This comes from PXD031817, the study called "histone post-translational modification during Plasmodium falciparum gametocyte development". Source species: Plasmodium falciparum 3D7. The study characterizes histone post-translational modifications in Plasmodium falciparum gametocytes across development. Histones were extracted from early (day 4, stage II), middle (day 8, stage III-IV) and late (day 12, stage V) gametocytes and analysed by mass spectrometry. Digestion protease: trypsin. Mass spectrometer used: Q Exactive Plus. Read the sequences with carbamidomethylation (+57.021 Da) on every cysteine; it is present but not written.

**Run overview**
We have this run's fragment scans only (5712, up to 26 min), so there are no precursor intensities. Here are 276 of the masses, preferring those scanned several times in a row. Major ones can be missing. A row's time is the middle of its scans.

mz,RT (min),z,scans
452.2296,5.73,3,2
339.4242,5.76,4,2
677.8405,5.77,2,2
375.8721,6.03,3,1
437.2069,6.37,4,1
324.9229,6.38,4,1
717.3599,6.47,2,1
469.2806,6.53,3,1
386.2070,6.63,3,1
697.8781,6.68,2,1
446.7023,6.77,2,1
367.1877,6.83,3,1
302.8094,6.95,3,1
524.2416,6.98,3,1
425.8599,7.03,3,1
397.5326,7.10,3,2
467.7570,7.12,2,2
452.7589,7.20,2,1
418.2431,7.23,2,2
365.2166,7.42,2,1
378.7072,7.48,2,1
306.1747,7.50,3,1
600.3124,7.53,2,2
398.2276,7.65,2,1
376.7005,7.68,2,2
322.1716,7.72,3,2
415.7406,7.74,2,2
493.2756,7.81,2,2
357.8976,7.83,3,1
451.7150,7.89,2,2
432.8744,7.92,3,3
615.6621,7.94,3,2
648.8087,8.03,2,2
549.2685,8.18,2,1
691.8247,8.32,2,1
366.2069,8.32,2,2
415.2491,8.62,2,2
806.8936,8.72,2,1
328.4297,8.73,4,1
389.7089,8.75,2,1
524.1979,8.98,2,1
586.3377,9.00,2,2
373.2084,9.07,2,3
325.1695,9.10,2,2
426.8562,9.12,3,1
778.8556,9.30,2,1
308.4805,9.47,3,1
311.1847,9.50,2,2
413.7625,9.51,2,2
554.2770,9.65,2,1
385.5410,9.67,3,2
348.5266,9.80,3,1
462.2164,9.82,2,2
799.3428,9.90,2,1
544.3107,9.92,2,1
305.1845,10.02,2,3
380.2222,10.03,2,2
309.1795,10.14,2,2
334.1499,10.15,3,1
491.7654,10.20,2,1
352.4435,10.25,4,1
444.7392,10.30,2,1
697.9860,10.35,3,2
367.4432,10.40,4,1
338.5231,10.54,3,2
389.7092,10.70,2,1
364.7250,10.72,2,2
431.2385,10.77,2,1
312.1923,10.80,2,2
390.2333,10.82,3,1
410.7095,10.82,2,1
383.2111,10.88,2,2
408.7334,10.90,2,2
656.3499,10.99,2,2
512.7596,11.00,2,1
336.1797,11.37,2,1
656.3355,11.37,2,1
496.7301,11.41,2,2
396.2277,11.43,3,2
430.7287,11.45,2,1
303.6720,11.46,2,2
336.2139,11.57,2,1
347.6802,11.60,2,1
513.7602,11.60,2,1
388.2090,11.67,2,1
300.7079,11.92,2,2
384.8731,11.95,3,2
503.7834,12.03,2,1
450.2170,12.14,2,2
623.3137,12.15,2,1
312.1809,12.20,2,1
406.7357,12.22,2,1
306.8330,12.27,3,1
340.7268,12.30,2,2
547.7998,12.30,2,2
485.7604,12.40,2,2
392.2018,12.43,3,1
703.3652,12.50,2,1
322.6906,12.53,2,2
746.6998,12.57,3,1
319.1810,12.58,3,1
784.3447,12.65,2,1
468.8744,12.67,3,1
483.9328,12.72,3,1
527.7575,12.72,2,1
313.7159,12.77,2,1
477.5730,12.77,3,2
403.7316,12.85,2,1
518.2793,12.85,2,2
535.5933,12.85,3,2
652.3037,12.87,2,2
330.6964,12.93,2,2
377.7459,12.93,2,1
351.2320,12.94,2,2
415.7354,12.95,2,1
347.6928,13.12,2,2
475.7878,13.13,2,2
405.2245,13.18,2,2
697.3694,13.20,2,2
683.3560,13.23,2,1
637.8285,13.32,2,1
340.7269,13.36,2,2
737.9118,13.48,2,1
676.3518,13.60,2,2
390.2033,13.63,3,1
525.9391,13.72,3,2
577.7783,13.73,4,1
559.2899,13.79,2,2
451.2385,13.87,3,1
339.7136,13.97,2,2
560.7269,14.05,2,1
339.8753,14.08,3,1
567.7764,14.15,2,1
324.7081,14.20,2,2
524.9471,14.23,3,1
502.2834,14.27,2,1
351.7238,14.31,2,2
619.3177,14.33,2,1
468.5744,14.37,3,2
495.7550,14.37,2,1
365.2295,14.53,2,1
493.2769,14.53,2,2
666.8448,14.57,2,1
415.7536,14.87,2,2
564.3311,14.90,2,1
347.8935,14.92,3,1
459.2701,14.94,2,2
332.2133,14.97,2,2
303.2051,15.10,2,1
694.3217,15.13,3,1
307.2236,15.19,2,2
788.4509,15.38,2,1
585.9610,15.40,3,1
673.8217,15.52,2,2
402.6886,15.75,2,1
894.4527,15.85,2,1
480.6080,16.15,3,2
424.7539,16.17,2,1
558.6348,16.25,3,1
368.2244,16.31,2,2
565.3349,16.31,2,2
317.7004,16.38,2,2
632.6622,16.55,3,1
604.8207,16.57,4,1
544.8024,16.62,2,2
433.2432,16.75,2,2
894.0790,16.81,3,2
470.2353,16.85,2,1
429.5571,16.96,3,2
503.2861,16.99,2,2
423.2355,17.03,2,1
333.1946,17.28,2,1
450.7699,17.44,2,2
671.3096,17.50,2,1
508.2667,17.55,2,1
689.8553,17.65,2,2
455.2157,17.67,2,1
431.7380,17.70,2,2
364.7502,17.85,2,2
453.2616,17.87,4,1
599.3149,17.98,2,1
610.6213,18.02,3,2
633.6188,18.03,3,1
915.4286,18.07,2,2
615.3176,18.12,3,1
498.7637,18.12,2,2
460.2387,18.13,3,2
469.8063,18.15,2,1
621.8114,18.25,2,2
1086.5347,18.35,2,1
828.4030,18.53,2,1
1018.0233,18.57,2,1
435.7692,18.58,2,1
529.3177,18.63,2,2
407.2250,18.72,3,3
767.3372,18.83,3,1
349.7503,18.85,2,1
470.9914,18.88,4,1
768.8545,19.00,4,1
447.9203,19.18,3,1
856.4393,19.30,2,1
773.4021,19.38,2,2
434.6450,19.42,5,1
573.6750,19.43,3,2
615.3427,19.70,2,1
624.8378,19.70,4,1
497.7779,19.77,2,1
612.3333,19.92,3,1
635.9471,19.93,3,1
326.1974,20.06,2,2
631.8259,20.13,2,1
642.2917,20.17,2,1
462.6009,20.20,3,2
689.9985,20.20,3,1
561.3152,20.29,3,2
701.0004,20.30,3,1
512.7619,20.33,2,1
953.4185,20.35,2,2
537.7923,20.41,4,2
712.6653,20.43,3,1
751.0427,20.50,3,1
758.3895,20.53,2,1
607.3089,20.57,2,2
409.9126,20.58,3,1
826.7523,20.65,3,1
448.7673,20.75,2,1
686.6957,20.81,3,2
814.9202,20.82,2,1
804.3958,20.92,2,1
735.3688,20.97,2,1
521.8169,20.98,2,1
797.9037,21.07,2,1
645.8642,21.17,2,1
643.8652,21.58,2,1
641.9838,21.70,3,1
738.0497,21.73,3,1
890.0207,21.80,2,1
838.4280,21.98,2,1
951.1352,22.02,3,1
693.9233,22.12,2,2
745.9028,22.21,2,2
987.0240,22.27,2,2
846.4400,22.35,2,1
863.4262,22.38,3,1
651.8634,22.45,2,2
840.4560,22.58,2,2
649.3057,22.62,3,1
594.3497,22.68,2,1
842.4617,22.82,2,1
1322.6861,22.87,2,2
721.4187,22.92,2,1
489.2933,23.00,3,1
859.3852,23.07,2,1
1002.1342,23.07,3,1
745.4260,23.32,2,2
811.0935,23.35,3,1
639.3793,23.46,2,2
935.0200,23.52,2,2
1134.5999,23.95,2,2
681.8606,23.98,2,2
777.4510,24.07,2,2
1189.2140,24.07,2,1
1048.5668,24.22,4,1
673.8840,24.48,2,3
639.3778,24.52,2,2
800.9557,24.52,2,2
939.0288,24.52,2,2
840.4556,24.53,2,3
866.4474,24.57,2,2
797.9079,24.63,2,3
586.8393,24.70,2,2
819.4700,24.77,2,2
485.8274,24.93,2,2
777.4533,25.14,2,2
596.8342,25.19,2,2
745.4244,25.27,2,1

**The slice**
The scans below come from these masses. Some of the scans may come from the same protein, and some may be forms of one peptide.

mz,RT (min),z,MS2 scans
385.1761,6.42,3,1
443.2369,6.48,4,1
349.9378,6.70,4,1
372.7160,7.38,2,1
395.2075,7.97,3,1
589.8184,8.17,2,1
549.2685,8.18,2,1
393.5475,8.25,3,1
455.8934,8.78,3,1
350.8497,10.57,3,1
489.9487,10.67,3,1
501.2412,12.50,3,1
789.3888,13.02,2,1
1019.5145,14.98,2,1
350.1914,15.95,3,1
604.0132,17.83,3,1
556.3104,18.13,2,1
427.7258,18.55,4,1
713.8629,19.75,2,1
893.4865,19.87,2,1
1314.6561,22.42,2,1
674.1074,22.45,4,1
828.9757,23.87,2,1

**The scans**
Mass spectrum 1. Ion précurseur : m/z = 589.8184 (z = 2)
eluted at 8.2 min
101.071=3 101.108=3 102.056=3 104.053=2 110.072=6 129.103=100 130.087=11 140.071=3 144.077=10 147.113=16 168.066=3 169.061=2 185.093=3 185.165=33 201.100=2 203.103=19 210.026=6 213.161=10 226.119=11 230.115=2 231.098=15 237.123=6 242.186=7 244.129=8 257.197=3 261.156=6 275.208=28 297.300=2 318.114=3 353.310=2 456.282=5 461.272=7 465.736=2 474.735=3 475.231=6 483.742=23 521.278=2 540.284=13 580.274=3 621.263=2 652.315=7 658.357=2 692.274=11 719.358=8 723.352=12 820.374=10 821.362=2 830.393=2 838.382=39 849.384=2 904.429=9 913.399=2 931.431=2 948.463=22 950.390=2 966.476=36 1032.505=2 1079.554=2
Candidates, best first:
- VLKDAMMDKK | 99%
Source protein: Heat shock 70 kDa protein (P11144)
Peak labels: y1 147.113; y2 275.208; y4 521.278; y5 652.315; y6 723.352; y7 838.382; y8 966.476; y8 2+ 483.742; y9 1079.554; y9 2+ 540.284; b2 213.161; b4 456.282; b6 658.357; b8 904.429; y1-H2O 129.103; y1-NH3 130.087; y2-H2O 257.197; y7-H2O 820.374; y7-NH3 821.362; y8-H2O 948.463; y8-H2O 2+ 474.735; y8-NH3 2+ 475.231; a2 185.165; LK internal 242.186; KD internal 244.129; DAM internal 318.114; Imm-K 101.108; Imm-M 104.053

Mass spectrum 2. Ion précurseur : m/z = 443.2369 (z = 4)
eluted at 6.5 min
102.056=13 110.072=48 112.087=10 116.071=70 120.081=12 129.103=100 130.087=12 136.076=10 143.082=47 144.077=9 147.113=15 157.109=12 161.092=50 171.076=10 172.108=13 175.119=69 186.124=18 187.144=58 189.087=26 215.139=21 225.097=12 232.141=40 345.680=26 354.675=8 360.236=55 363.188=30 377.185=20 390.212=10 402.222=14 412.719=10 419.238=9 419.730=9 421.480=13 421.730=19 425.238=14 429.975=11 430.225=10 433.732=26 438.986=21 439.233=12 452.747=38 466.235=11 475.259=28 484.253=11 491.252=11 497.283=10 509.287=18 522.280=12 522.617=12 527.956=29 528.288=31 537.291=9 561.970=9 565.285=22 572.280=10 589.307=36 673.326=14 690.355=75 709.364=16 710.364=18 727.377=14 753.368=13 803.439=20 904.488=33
Candidates, best first:
- STGKQNHITITNDKGR | 99%
Source protein: Heat shock 70 kDa protein (P11144)
Peak labels: y1 175.119; y2 232.141; y3 360.236; y4 475.259; y5 589.307; y6 690.355; y6 2+ 345.680; y7 803.439; y7 2+ 402.222; y8 904.488; y8 2+ 452.747; y9 2+ 509.287; y14 3+ 527.956; y15 4+ 421.480; b2 189.087; b7 753.368; b7 2+ 377.185; b8 2+ 433.732; b9 2+ 484.253; y1-H2O 157.109; y3-NH3 2+ 172.108; y5-NH3 572.280; y6-NH3 673.326; b2-H2O 171.076; a2 161.092; precursor-NH3 4+ 438.986; GK internal 186.124; IT-CO internal 187.144; IT internal 215.139; Imm-H 110.072; Imm-R-NH3 112.087; y15 4+ M+1 421.730; precursor-NH3 4+ M+1 439.233; y14 3+ M+1 528.288

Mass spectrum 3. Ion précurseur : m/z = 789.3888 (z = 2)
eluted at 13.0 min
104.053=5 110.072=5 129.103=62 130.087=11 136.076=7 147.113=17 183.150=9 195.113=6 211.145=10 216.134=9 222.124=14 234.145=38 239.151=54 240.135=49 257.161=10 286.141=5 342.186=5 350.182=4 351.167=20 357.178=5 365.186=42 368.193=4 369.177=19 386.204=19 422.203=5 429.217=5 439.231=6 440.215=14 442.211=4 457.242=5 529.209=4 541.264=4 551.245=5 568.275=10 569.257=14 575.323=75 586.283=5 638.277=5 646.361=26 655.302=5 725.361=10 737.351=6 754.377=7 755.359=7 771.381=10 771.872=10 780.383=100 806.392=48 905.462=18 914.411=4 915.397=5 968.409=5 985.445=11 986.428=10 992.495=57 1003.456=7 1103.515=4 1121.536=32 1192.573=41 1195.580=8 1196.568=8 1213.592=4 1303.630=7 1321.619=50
Candidates, best first:
- QKEAESVCAPIMSK | 99%
Source protein: Heat shock 70 kDa protein (P11144)
Peak labels: y1 147.113; y2 234.145; y3 365.186; y5 575.323; y6 646.361; y7 806.392; y8 905.462; y9 992.495; y10 1121.536; y11 1192.573; y12 1321.619; y13 2+ 725.361; b2 257.161; b3 386.204; b4 457.242; b5 586.283; b9 1003.456; b11 1213.592; y1-H2O 129.103; y1-NH3 130.087; y2-H2O 216.134; y10-H2O 1103.515; b2-H2O 239.151; b2-NH3 240.135; b3-H2O 368.193; b3-NH3 369.177; b4-H2O 439.231; b4-NH3 440.215; b5-H2O 568.275; b5-NH3 569.257; b6-H2O 655.302; b7-H2O 754.377; b7-NH3 755.359; b8-H2O 914.411; b8-NH3 915.397; b9-H2O 985.445; b9-NH3 986.428; b11-H2O 1195.580; b11-NH3 1196.568; precursor-H2O 2+ 780.383; PI-CO internal 183.150; PI internal 211.145; PIM internal 342.186; PIMS internal 429.217; CAPI internal 442.211; Imm-M 104.053

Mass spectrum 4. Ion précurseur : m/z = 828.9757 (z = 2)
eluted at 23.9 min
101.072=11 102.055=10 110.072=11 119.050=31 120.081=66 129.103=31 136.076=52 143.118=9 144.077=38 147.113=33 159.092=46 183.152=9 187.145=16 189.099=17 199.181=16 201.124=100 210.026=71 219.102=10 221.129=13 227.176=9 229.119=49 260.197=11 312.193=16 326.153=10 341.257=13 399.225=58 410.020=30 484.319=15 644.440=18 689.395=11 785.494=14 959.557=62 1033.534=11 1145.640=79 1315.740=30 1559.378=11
Candidates, best first:
- DILGLWWEALSIIK | 99%
Source protein: Plasmodium RESA N-terminal domain-containing protein (PF3D7_0831300, C0H4Z6)
Peak labels: y1 147.113; y2 260.197; y6 644.440; y8 959.557; y9 1145.640; y11 1315.740; b2 229.119; b4 399.225; y1-H2O 129.103; a2 201.124; IL-CO internal 199.181; IL internal 227.176; Imm-E 102.055; Imm-W 159.092

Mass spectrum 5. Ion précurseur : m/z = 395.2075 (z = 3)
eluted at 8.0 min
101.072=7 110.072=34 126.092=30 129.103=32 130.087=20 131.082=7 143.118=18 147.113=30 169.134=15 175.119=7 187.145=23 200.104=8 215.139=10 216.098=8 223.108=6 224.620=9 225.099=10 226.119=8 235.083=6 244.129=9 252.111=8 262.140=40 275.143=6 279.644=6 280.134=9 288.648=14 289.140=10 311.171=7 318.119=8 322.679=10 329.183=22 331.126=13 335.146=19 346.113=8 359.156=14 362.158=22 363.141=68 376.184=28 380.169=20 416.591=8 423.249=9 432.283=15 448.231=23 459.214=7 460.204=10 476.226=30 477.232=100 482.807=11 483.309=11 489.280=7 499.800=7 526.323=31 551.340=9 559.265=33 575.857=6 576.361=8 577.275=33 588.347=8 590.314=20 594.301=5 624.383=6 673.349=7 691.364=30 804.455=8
Candidates, best first:
- QNHITITNDK | 99%
Source protein: Heat shock 70 kDa protein (P11144)
Peak labels: y1 147.113; y2 262.140; y3 376.184; y4 477.232; y5 590.314; y6 691.364; y7 804.455; b3 380.169; b5 594.301; y1-H2O 129.103; y1-NH3 130.087; y2-H2O 244.129; y3-NH3 359.156; y4-NH3 460.204; y6-H2O 673.349; b2-H2O 225.099; b3-H2O 362.158; b3-NH3 363.141; b4-NH3 476.226; b5-NH3 577.275; b5-H2O 2+ 288.648; b5-NH3 2+ 289.140; a1 101.072; IT-CO internal 187.145; IT internal 215.139; TN internal 216.098; NH internal 252.111; ITN-H2O internal 311.171; ITN internal 329.183; TND internal 331.126; Imm-H 110.072

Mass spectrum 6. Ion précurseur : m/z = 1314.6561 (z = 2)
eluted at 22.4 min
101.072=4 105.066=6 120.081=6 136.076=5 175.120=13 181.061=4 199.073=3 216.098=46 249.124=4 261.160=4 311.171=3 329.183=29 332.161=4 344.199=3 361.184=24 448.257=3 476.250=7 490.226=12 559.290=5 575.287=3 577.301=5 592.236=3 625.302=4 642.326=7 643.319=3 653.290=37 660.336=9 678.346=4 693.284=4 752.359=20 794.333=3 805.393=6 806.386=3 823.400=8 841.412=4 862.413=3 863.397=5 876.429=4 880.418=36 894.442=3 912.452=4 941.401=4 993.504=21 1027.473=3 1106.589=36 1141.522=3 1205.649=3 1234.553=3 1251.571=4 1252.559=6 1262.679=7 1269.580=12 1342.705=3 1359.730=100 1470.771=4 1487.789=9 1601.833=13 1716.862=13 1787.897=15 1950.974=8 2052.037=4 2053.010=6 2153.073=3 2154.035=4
Candidates, best first:
- SQIFTTYADNQPGVLIQVYEGER | 99%
Source protein: Heat shock 70 kDa protein (P11144)
Peak labels: y1 175.120; y3 361.184; y4 490.226; y5 653.290; y6 752.359; y7 880.418; y8 993.504; y9 1106.589; y10 1205.649; y11 1262.679; y12 1359.730; y13 1487.789; y14 1601.833; y15 1716.862; y16 1787.897; y17 1950.974; y19 2153.073; b2 216.098; b3 329.183; b4 476.250; b5 577.301; b6 678.346; b7 841.412; b8 912.452; b9 1027.473; b10 1141.522; b11 1269.580; y7-H2O 862.413; y7-NH3 863.397; y12-NH3 1342.705; y13-NH3 1470.771; b2-NH3 199.073; b3-H2O 311.171; b5-H2O 559.290; b6-H2O 660.336; b7-H2O 823.400; b11-H2O 1251.571; b11-NH3 1252.559; a4 448.257; FT internal 249.124; IF internal 261.160; Imm-Q 101.072; Imm-F 120.081; Imm-Y 136.076

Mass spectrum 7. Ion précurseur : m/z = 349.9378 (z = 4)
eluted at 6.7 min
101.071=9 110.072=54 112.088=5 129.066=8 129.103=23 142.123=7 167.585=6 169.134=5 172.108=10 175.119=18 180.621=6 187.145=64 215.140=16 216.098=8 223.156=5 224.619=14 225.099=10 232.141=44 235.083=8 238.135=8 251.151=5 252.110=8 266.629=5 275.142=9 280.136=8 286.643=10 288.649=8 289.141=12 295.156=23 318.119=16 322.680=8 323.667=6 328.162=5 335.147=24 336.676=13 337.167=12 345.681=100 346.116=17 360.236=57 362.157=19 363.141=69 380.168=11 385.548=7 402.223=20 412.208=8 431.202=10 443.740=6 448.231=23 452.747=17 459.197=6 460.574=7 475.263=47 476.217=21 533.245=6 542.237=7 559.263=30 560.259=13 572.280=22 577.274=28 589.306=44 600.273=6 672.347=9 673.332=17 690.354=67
Relative to scan 5, this peptide measures about 213.12 Da heavier. The peaks in common include that scan's b3. Shifted by that mass: that scan's y1 to 360.236 (y3 here), y2 to 475.263 (y4 here), y3 to 589.306 (y5 here), y4 to 690.354 (y6 here).
Candidates, best first:
- QNHITITNDKGR | 99%
Source protein: Heat shock 70 kDa protein (P11144)
Peak labels: y1 175.119; y2 232.141; y3 360.236; y3 2+ 180.621; y4 475.263; y4 2+ 238.135; y5 589.306; y5 2+ 295.156; y6 690.354; y6 2+ 345.681; y7 2+ 402.223; y8 2+ 452.747; y10 3+ 385.548; b3 380.168; y3-NH3 2+ 172.108; y5-NH3 572.280; y5-NH3 2+ 286.643; y6-H2O 672.347; y6-NH3 673.332; y6-H2O 2+ 336.676; y6-NH3 2+ 337.167; y8-H2O 2+ 443.740; b2-H2O 225.099; b3-H2O 362.157; b3-NH3 363.141; b5-NH3 577.274; b5-H2O 2+ 288.649; b5-NH3 2+ 289.141; a1 101.071; IT-CO internal 187.145; IT internal 215.140; TN internal 216.098; HI-CO internal 223.156; HI internal 251.151; NH internal 252.110; Imm-H 110.072; Imm-R-NH3 112.088

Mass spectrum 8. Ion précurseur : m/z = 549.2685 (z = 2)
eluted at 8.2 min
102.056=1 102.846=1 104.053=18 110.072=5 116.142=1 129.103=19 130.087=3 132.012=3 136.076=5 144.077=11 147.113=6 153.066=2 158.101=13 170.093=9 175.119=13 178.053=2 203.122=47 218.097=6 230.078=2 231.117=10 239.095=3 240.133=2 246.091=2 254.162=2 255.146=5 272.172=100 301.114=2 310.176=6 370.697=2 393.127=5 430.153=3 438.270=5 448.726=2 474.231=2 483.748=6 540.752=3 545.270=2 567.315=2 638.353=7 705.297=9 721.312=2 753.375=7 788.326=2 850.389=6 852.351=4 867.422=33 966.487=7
Candidates, best first:
- MVNDAEKYK | 99%
Source protein: Heat shock 70 kDa protein (P11144)
Peak labels: y1 147.113; y2 310.176; y3 438.270; y4 567.315; y5 638.353; y6 753.375; y7 867.422; y8 966.487; y8 2+ 483.748; b2 231.117; y1-H2O 129.103; y1-NH3 130.087; y7-NH3 850.389; a2 203.122; precursor-NH3 2+ 540.752; ND internal 230.078; NDA internal 301.114; Imm-E 102.056; Imm-M 104.053; Imm-Y 136.076

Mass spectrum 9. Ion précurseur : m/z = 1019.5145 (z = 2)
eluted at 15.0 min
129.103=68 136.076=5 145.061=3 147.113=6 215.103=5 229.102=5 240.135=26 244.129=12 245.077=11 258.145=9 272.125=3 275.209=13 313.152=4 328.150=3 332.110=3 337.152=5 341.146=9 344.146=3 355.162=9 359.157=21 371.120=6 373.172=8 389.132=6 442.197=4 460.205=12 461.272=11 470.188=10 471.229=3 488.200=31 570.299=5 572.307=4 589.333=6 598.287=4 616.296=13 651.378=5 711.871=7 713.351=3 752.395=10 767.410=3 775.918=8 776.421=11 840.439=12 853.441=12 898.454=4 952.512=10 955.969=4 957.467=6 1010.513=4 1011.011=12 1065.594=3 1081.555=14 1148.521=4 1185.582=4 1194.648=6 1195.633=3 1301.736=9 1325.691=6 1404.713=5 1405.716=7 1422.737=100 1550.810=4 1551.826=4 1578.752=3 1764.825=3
Candidates, best first:
- SGVDEKPMIEVTYQGEKK | 99%
Source protein: Heat shock 70 kDa protein (P11144)
Peak labels: y1 147.113; y2 275.209; y4 461.272; y5 589.333; y6 752.395; y7 853.441; y8 952.512; y9 1081.555; y10 1194.648; y11 1325.691; y12 1422.737; y12 2+ 711.871; y13 2+ 775.918; y14 2+ 840.439; b2 145.061; b3 244.129; b4 359.157; b5 488.200; b6 616.296; b7 713.351; b9 957.467; b11 1185.582; y1-H2O 129.103; y5-NH3 572.307; y12-H2O 1404.713; y12-NH3 1405.716; y13-NH3 2+ 767.410; b4-H2O 341.146; b5-H2O 470.188; b6-H2O 598.287; a5 460.205; precursor-H2O 2+ 1010.513; precursor-NH3 2+ 1011.011; VD internal 215.103; PM internal 229.102; EK-H2O internal 240.135; DE internal 245.077; EK internal 258.145; GVD internal 272.125; VDE internal 344.146; DEK-H2O internal 355.162; DEK internal 373.172; PMIE internal 471.229; PMIEV internal 570.299; Imm-Y 136.076; y13 2+ M+1 776.421

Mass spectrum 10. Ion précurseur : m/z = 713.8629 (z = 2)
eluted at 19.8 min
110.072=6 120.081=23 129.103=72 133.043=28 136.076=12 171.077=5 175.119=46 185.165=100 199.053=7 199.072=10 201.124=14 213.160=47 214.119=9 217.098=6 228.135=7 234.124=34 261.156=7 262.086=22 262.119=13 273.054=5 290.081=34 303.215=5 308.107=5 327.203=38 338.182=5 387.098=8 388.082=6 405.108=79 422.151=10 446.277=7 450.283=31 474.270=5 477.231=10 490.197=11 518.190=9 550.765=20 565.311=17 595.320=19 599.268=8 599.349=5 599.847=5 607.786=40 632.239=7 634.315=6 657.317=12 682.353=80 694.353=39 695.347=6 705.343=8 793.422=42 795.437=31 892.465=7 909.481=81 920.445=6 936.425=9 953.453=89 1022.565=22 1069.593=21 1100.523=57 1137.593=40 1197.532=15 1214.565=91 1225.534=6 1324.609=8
Candidates, best first:
- LVNFCVEDFKR | 99%
Source protein: Heat shock 70 kDa protein (P11144)
Peak labels: y1 175.119; y2 303.215; y3 450.283; y4 565.311; y5 694.353; y6 793.422; y7 953.453; y7 2+ 477.231; y8 1100.523; y8 2+ 550.765; y9 1214.565; y9 2+ 607.786; y10 2+ 657.317; b2 213.160; b3 327.203; b4 474.270; y7-NH3 936.425; y9-NH3 1197.532; y9-NH3 2+ 599.268; a2 185.165; a4 446.277; precursor-NH3 2+ 705.343; VN internal 214.119; NF-CO internal 234.124; NF internal 262.119; FC internal 308.107; NFC internal 422.151; Imm-F 120.081; Imm-C(cam) 133.043

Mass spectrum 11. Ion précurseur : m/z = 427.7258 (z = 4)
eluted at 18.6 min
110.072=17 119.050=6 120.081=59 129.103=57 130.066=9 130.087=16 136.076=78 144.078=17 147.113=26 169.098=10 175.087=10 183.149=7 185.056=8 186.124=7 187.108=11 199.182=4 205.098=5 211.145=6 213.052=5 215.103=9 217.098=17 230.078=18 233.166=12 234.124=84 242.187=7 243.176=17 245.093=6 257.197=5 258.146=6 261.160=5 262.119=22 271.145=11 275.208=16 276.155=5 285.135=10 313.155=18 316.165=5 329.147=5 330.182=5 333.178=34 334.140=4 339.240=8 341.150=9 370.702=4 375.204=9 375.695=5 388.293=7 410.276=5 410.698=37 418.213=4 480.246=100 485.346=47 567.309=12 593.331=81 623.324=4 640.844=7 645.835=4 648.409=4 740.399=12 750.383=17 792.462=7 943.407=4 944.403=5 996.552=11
Candidates, best first:
- VDNVFHGFGSYPLKK | 99%
Source protein: Plasmodium RESA N-terminal domain-containing protein (PF3D7_0831300, C0H4Z6)
Peak labels: y1 147.113; y2 275.208; y3 388.293; y4 485.346; y4 2+ 243.176; y5 648.409; y7 792.462; y9 996.552; y10 2+ 567.309; y11 2+ 640.844; b2 215.103; b3 329.147; y1-H2O 129.103; y1-NH3 130.087; y2-H2O 257.197; a2 187.108; GFG internal 262.119; PLK internal 339.240; Imm-H 110.072; Imm-F 120.081; Imm-Y 136.076

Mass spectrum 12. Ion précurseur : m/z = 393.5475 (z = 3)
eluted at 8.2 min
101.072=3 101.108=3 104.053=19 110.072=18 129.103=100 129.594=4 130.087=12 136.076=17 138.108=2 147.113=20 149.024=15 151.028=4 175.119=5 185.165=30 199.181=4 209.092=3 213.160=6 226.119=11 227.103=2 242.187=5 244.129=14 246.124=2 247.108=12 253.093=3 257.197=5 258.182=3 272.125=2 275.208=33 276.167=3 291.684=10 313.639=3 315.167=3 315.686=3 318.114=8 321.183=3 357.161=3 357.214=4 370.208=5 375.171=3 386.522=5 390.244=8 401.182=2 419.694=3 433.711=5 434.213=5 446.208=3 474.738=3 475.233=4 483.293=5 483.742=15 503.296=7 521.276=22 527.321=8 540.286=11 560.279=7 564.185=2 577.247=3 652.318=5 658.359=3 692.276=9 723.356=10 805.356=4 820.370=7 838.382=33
Same neutral mass as scan 1, in a different charge state and at about the same time. Shared peaks include that scan's y1, y2, y4, y5, y6, y7, y8 2+ and y9 2+.
Candidates, best first:
- VLKDAMMDKK | 99%
Source protein: Heat shock 70 kDa protein (P11144)
Peak labels: y1 147.113; y2 275.208; y2 2+ 138.108; y4 521.276; y5 652.318; y6 723.356; y7 838.382; y7 2+ 419.694; y8 2+ 483.742; y9 2+ 540.286; b2 213.160; b5 527.321; b6 658.359; y1-H2O 129.103; y1-NH3 130.087; y2-H2O 257.197; y2-NH3 258.182; y2-NH3 2+ 129.594; y7-H2O 820.370; y8-H2O 2+ 474.738; y8-NH3 2+ 475.233; a2 185.165; LK internal 242.187; KD internal 244.129; KDA internal 315.167; DAM internal 318.114; LKD internal 357.214; MDK internal 375.171; KDAM internal 446.208; Imm-K 101.108; Imm-M 104.053

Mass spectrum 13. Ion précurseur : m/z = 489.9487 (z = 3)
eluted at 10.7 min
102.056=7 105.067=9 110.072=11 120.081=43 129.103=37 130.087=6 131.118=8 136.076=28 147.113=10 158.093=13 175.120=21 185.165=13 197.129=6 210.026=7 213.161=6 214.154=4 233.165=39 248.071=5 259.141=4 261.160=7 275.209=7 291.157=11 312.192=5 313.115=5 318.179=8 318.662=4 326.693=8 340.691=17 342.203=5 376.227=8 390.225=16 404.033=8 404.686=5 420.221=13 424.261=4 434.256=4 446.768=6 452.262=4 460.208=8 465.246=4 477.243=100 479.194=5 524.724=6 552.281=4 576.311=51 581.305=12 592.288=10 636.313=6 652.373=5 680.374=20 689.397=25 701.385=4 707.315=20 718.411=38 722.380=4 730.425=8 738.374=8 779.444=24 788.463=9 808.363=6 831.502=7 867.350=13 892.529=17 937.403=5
Candidates, best first:
- KSVHEVVLVGGSTR | 99%
Source protein: Heat shock 70 kDa protein (P11144)
Peak labels: y1 175.120; y4 420.221; y5 477.243; y6 576.311; y7 689.397; y8 788.463; b4 452.262; b5 581.305; b5 2+ 291.157; b6 680.374; b6 2+ 340.691; b7 779.444; b7 2+ 390.225; b8 892.529; b8 2+ 446.768; y1-NH3 158.093; y2-NH3 259.141; b4-H2O 434.256; VL-CO internal 185.165; VL internal 213.161; VHEV internal 465.246; Imm-E 102.056; Imm-H 110.072

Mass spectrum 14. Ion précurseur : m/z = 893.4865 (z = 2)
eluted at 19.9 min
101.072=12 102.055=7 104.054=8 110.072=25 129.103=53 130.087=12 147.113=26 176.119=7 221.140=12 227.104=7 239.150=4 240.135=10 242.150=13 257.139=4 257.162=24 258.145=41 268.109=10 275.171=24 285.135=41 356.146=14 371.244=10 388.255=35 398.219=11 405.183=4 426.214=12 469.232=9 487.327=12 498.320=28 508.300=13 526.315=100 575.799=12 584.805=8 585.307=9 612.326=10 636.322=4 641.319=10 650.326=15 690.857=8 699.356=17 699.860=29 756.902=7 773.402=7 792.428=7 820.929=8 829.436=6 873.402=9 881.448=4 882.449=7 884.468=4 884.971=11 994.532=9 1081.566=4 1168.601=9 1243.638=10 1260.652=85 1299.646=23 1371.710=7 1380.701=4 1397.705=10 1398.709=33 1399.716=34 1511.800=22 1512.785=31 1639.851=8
Candidates, best first:
- KLFHPEEISSMVLQK | 99%
Source protein: Heat shock 70 kDa protein (P11144)
Peak labels: y1 147.113; y2 275.171; y3 388.255; y4 487.327; y7 792.428; y11 1260.652; y12 1397.705; y12 2+ 699.356; y14 2+ 829.436; b4 526.315; b7 881.448; b8 994.532; b9 1081.566; b10 1168.601; b10 2+ 584.805; b11 1299.646; b11 2+ 650.326; b12 1398.709; b12 2+ 699.860; b13 1511.800; b14 1639.851; y1-H2O 129.103; y1-NH3 130.087; y2-H2O 257.162; y2-NH3 258.145; y11-NH3 1243.638; y14-NH3 2+ 820.929; b3-H2O 371.244; b4-H2O 508.300; b10-H2O 2+ 575.799; b11-H2O 2+ 641.319; b12-H2O 1380.701; b12-H2O 2+ 690.857; a4 498.320; precursor-H2O 2+ 884.468; precursor-NH3 2+ 884.971; PE internal 227.104; LQ internal 242.150; FH-CO internal 257.139; FH internal 285.135; PEE internal 356.146; LFH internal 398.219; SSMV internal 405.183; PEEI internal 469.232; Imm-Q 101.072; Imm-E 102.055; Imm-M 104.054; Imm-H 110.072; b10 2+ M+1 585.307; b12 M+1 1399.716

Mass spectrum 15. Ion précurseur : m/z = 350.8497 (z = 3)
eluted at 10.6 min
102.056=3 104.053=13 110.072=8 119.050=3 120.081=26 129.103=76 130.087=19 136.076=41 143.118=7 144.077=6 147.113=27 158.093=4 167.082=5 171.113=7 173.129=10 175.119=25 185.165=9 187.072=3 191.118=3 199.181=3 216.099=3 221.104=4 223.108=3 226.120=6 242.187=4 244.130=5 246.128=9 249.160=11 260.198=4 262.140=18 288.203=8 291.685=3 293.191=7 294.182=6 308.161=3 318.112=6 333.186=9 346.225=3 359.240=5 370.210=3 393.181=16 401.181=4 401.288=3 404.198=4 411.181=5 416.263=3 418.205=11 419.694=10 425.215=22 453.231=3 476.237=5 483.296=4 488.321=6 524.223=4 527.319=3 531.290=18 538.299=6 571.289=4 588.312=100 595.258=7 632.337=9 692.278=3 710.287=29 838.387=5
Relative to scan 12, this peptide measures about 128.09 Da lighter. Recurring here: scan 12's b5 and y1. Moved by the same mass, divided by the ion's charge: scan 12's y4 to 393.181 (y3 here), y5 to 524.223 (y4 here), y6 to 595.258 (y5 here), y7 to 710.287 (y6 here), y8 2+ to 419.694 (y7 2+ here).
Candidates, best first:
- VLKDAMMDK | 99%
Source protein: Heat shock 70 kDa protein (P11144)
Peak labels: y1 147.113; y2 262.140; y3 393.181; y4 524.223; y5 595.258; y6 710.287; y7 838.387; y7 2+ 419.694; y8 2+ 476.237; b5 527.319; y1-H2O 129.103; y1-NH3 130.087; y2-H2O 244.130; y6-H2O 692.278; y7-NH3 2+ 411.181; a2 185.165; DAM internal 318.112; Imm-M 104.053

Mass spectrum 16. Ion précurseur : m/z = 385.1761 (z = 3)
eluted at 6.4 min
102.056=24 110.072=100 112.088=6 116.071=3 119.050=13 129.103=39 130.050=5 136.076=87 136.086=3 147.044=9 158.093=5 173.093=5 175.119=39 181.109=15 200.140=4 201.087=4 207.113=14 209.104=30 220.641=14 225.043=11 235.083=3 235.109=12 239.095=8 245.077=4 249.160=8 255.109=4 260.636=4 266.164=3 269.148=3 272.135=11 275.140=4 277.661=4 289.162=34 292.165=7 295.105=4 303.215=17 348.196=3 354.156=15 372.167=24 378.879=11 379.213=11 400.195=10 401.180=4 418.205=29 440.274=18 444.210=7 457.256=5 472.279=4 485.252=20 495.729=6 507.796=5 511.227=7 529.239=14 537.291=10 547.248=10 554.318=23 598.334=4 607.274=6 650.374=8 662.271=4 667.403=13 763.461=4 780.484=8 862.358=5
Candidates, best first:
- YKAEDEENR | 99%
Source protein: Heat shock 70 kDa protein (P11144)
Peak labels: y1 175.119; y2 289.162; y3 418.205; y4 547.248; y5 662.271; y7 862.358; y8 2+ 495.729; b2 292.165; b5 607.274; y1-NH3 158.093; y2-NH3 272.135; y3-H2O 400.195; y3-NH3 401.180; y4-H2O 529.239; b2-NH3 275.140; KAED internal 444.210; Imm-E 102.056; Imm-R-NH3 112.088; Imm-Y 136.076

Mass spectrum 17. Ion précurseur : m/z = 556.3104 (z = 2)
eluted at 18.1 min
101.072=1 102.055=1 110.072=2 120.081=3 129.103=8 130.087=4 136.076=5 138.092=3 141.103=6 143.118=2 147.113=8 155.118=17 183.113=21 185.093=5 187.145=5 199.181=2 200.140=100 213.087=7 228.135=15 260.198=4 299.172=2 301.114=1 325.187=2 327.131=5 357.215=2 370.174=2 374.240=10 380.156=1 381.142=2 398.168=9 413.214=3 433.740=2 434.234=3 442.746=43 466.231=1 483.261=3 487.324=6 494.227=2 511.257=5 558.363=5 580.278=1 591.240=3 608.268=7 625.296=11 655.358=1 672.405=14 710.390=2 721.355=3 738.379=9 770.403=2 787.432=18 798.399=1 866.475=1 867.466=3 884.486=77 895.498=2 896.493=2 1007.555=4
Candidates, best first:
- NLPDNALNIK | 99%
Source protein: Plasmodium RESA N-terminal domain-containing protein (PF3D7_0831300, C0H4Z6)
Peak labels: y1 147.113; y2 260.198; y3 374.240; y4 487.324; y5 558.363; y6 672.405; y7 787.432; y8 884.486; y8 2+ 442.746; b2 228.135; b3 325.187; b6 625.296; b7 738.379; y1-H2O 129.103; y1-NH3 130.087; y3-NH3 357.215; y7-NH3 770.403; y8-H2O 866.475; y8-NH3 867.466; y8-H2O 2+ 433.740; y8-NH3 2+ 434.234; b6-NH3 608.268; b7-NH3 721.355; a2 200.140; PD-CO internal 185.093; PD internal 213.087; NAL internal 299.172; DNA internal 301.114; PDN internal 327.131; PDNA internal 398.168; NALN internal 413.214

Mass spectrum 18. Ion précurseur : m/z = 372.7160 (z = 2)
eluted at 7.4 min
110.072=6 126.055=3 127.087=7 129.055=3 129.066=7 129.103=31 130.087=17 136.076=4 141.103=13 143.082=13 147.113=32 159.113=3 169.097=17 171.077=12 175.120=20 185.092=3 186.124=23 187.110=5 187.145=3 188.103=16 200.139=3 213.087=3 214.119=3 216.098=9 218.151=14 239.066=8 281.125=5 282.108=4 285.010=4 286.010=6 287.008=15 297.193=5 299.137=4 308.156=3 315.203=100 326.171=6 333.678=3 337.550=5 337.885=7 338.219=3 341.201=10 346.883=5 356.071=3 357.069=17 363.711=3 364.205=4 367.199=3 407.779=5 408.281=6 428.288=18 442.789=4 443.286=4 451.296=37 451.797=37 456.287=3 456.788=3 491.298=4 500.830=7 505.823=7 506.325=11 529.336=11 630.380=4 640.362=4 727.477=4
Candidates, best first:
- NTTIPAK | 99%
Source protein: Heat shock 70 kDa protein (P11144)
Peak labels: y1 147.113; y2 218.151; y3 315.203; y4 428.288; y5 529.336; y6 630.380; b2 216.098; y1-H2O 129.103; y1-NH3 130.087; y2-H2O 200.139; y3-H2O 297.193; b3-H2O 299.137; a2 188.103; precursor-H2O 2+ 363.711; precursor-NH3 2+ 364.205

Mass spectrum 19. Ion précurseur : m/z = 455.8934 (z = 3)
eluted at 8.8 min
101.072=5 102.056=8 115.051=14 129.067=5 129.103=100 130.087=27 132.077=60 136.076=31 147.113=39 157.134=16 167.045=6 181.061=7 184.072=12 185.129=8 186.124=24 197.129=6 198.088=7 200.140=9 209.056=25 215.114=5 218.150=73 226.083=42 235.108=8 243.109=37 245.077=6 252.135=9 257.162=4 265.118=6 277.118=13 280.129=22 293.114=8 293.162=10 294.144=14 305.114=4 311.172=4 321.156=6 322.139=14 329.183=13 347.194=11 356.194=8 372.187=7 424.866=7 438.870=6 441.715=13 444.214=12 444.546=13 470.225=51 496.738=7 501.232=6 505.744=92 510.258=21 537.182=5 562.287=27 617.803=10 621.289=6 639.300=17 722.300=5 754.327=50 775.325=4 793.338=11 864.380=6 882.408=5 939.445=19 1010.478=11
Candidates, best first:
- NQLAGKDEYEAK | 99%
Source protein: Heat shock 70 kDa protein (P11144)
Peak labels: y1 147.113; y2 218.150; y3 347.194; y4 510.258; y5 639.300; y6 754.327; y7 2+ 441.715; y8 939.445; y8 2+ 470.225; y9 1010.478; y9 2+ 505.744; y10 2+ 562.287; b2 243.109; b3 356.194; y1-H2O 129.103; y1-NH3 130.087; y2-H2O 200.140; y3-H2O 329.183; y5-H2O 621.289; y9-H2O 2+ 496.738; y11-NH3 2+ 617.803; b2-NH3 226.083; a2 215.114; AG internal 129.067; LA-CO internal 157.134; LA internal 185.129; GK internal 186.124; DE internal 245.077; AGK internal 257.162; EY-CO internal 265.118; EY internal 293.114; AGKD internal 372.187; DEYE internal 537.182; Imm-Q 101.072; Imm-E 102.056; Imm-Y 136.076

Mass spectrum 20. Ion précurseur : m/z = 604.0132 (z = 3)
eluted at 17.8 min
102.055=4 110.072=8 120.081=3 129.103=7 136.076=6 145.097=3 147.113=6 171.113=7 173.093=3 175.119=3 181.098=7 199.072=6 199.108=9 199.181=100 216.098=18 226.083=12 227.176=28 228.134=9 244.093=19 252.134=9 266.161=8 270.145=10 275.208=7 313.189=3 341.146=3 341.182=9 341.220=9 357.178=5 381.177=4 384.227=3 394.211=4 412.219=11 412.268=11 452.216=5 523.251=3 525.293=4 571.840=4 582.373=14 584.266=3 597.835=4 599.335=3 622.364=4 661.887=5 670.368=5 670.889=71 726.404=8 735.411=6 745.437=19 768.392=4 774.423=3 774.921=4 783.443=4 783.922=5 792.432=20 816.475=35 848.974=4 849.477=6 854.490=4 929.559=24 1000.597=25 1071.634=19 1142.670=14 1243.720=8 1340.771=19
Candidates, best first:
- IINEPTAAAIAYGLHKK | 99%
Source protein: Heat shock 70 kDa protein (P11144)
Peak labels: y1 147.113; y2 275.208; y3 412.268; y5 582.373; y6 745.437; y7 816.475; y8 929.559; y9 1000.597; y10 1071.634; y11 1142.670; y11 2+ 571.840; y12 1243.720; y12 2+ 622.364; y13 1340.771; y13 2+ 670.889; y14 2+ 735.411; y15 2+ 792.432; y16 2+ 848.974; b2 227.176; b3 341.220; y1-H2O 129.103; y13-H2O 2+ 661.887; y14-H2O 2+ 726.404; y15-NH3 2+ 783.922; a2 199.181; TA-CO internal 145.097; GL internal 171.113; TA internal 173.093; PT-H2O internal 181.098; PT internal 199.108; NE-CO internal 216.098; NE-H2O internal 226.083; IN internal 228.134; NE internal 244.093; PTA-H2O internal 252.134; HK internal 266.161; PTA internal 270.145; NEP internal 341.146; PTAA internal 341.182; INE internal 357.178; PTAAA internal 412.219; Imm-E 102.055; Imm-H 110.072; Imm-Y 136.076; y16 2+ M+1 849.477

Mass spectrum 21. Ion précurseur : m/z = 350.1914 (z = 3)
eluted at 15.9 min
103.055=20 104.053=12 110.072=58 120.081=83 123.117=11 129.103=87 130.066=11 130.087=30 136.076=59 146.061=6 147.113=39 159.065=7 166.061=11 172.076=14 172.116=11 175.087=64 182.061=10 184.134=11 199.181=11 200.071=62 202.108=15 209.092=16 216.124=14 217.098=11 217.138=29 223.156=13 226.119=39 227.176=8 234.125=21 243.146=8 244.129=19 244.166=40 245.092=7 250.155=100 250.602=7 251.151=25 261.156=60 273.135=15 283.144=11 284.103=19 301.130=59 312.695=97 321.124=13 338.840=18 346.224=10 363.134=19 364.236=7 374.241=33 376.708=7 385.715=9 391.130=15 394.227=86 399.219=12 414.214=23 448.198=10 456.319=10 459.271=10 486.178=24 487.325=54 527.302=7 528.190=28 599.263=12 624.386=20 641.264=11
Candidates, best first:
- NFYHLLNK | 99%
Source protein: Plasmodium RESA N-terminal domain-containing protein (PF3D7_0831300, C0H4Z6)
Peak labels: y1 147.113; y2 261.156; y3 374.241; y4 487.325; y4 2+ 244.166; y5 624.386; y5 2+ 312.695; y6 2+ 394.227; y1-H2O 129.103; y1-NH3 130.087; y2-H2O 243.146; y2-NH3 244.129; y6-NH3 2+ 385.715; b2-NH3 245.092; a2 234.125; LL-CO internal 199.181; HL-CO internal 223.156; LL internal 227.176; HL internal 251.151; YH-CO internal 273.135; YH internal 301.130; HLL internal 364.236; YHL internal 414.214; FYH internal 448.198; YHLL internal 527.302; Imm-H 110.072; Imm-F 120.081; Imm-Y 136.076

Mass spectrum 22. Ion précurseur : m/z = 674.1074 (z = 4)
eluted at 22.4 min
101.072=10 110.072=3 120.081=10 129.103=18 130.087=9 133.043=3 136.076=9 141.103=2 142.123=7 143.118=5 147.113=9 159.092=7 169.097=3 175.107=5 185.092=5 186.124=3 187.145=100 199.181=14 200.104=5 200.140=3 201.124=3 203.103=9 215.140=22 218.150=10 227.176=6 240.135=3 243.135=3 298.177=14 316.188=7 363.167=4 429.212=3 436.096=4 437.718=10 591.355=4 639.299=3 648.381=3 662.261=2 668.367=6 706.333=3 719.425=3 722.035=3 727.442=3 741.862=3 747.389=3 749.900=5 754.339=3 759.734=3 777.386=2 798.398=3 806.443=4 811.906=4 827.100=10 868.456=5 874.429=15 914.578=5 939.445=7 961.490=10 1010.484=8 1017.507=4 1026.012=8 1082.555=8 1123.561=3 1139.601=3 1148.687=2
Relative to scan 19, this peptide measures about 1327.74 Da heavier. Recurring here: scan 19's y1, y2, y5, y8 and y9.
Candidates, best first:
- TITTILEWLEKNQLAGKDEYEAK | 99%
Source protein: Heat shock 70 kDa protein (P11144)
Peak labels: y1 147.113; y2 218.150; y5 639.299; y8 939.445; y9 1010.484; y10 1123.561; y13 2+ 747.389; y14 2+ 811.906; y15 2+ 868.456; y16 2+ 961.490; y17 2+ 1026.012; y18 2+ 1082.555; y18 3+ 722.035; y19 3+ 759.734; y21 3+ 827.100; b2 215.140; b3 316.188; y1-H2O 129.103; y1-NH3 130.087; y2-H2O 200.140; y2-NH3 201.124; y17-NH3 2+ 1017.507; b3-H2O 298.177; a2 187.145; TT-CO internal 175.107; TT-H2O internal 185.092; GK internal 186.124; IL-CO internal 199.181; TT internal 203.103; IL internal 227.176; LE internal 243.135; LEW internal 429.212; Imm-Q 101.072; Imm-Y 136.076; Imm-W 159.092

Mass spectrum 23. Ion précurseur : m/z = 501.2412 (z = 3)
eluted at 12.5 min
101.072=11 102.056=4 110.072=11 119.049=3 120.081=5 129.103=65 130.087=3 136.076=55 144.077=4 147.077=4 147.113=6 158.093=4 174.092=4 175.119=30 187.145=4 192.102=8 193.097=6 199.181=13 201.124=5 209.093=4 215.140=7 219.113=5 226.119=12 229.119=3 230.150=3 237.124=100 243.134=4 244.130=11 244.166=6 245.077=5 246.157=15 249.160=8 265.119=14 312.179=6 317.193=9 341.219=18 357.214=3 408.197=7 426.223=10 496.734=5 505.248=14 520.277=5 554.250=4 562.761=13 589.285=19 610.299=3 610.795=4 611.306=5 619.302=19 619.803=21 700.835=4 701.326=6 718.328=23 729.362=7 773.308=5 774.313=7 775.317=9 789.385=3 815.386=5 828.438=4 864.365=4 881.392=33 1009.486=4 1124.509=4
Candidates, best first:
- TYLDKYEYNHR | 99%
Source protein: Plasmodium RESA N-terminal domain-containing protein (PF3D7_0831300, C0H4Z6)
Peak labels: y1 175.119; y2 312.179; y3 426.223; y4 589.285; y5 718.328; y6 881.392; y7 1009.486; y7 2+ 505.248; y8 1124.509; y8 2+ 562.761; y9 2+ 619.302; y10 2+ 700.835; b2 265.119; y1-NH3 158.093; y6-NH3 864.365; y7-NH3 2+ 496.734; y8-NH3 2+ 554.250; y9-H2O 2+ 610.299; y9-NH3 2+ 610.795; a2 237.124; LD-CO internal 201.124; LD internal 229.119; DK internal 244.130; LDK internal 357.214; YLDK internal 520.277; Imm-E 102.056; Imm-H 110.072; Imm-Y 136.076; y9 2+ M+1 619.803

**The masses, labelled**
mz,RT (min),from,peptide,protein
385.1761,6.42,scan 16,YKAEDEENR,Heat shock 70 kDa protein (P11144)
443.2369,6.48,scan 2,STGKQNHITITNDKGR,Heat shock 70 kDa protein (P11144)
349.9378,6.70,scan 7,QNHITITNDKGR,Heat shock 70 kDa protein (P11144)
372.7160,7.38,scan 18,NTTIPAK,Heat shock 70 kDa protein (P11144)
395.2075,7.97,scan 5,QNHITITNDK,Heat shock 70 kDa protein (P11144)
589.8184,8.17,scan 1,VLKDAMMDKK,Heat shock 70 kDa protein (P11144)
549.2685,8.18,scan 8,MVNDAEKYK,Heat shock 70 kDa protein (P11144)
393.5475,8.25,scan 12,VLKDAMMDKK,Heat shock 70 kDa protein (P11144)
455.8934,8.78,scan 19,NQLAGKDEYEAK,Heat shock 70 kDa protein (P11144)
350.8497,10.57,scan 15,VLKDAMMDK,Heat shock 70 kDa protein (P11144)
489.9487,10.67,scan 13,KSVHEVVLVGGSTR,Heat shock 70 kDa protein (P11144)
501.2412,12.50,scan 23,TYLDKYEYNHR,Plasmodium RESA N-terminal domain-containing protein (C0H4Z6)
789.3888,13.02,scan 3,QKEAESVCAPIMSK,Heat shock 70 kDa protein (P11144)
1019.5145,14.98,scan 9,SGVDEKPMIEVTYQGEKK,Heat shock 70 kDa protein (P11144)
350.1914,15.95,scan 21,NFYHLLNK,Plasmodium RESA N-terminal domain-containing protein (C0H4Z6)
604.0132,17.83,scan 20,IINEPTAAAIAYGLHKK,Heat shock 70 kDa protein (P11144)
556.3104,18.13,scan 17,NLPDNALNIK,Plasmodium RESA N-terminal domain-containing protein (C0H4Z6)
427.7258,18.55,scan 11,VDNVFHGFGSYPLKK,Plasmodium RESA N-terminal domain-containing protein (C0H4Z6)
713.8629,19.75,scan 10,LVNFCVEDFKR,Heat shock 70 kDa protein (P11144)
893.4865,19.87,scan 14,KLFHPEEISSMVLQK,Heat shock 70 kDa protein (P11144)
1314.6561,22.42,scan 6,SQIFTTYADNQPGVLIQVYEGER,Heat shock 70 kDa protein (P11144)
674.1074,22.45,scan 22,TITTILEWLEKNQLAGKDEYEAK,Heat shock 70 kDa protein (P11144)
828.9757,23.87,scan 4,DILGLWWEALSIIK,Plasmodium RESA N-terminal domain-containing protein (C0H4Z6)

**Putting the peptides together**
- Scans 1, 2, 3, 5, 6, 7, 8, 9, 10, 12, 13, 14, 15, 16, 18, 19, 20 and 22: 17 peptides of Heat shock 70 kDa protein (P11144). These scans cover residues 107-138, 184-200, 249-259, 333-355, 430-436, 438-460, 507-522, 531-546 and 586-622 of its 681 residues.
- Scans 4, 11, 17, 21 and 23: 5 peptides of Plasmodium RESA N-terminal domain-containing protein (PF3D7_0831300, C0H4Z6). These scans cover residues 668-696, 712-722, 759-766 and 805-814 of its 821 residues.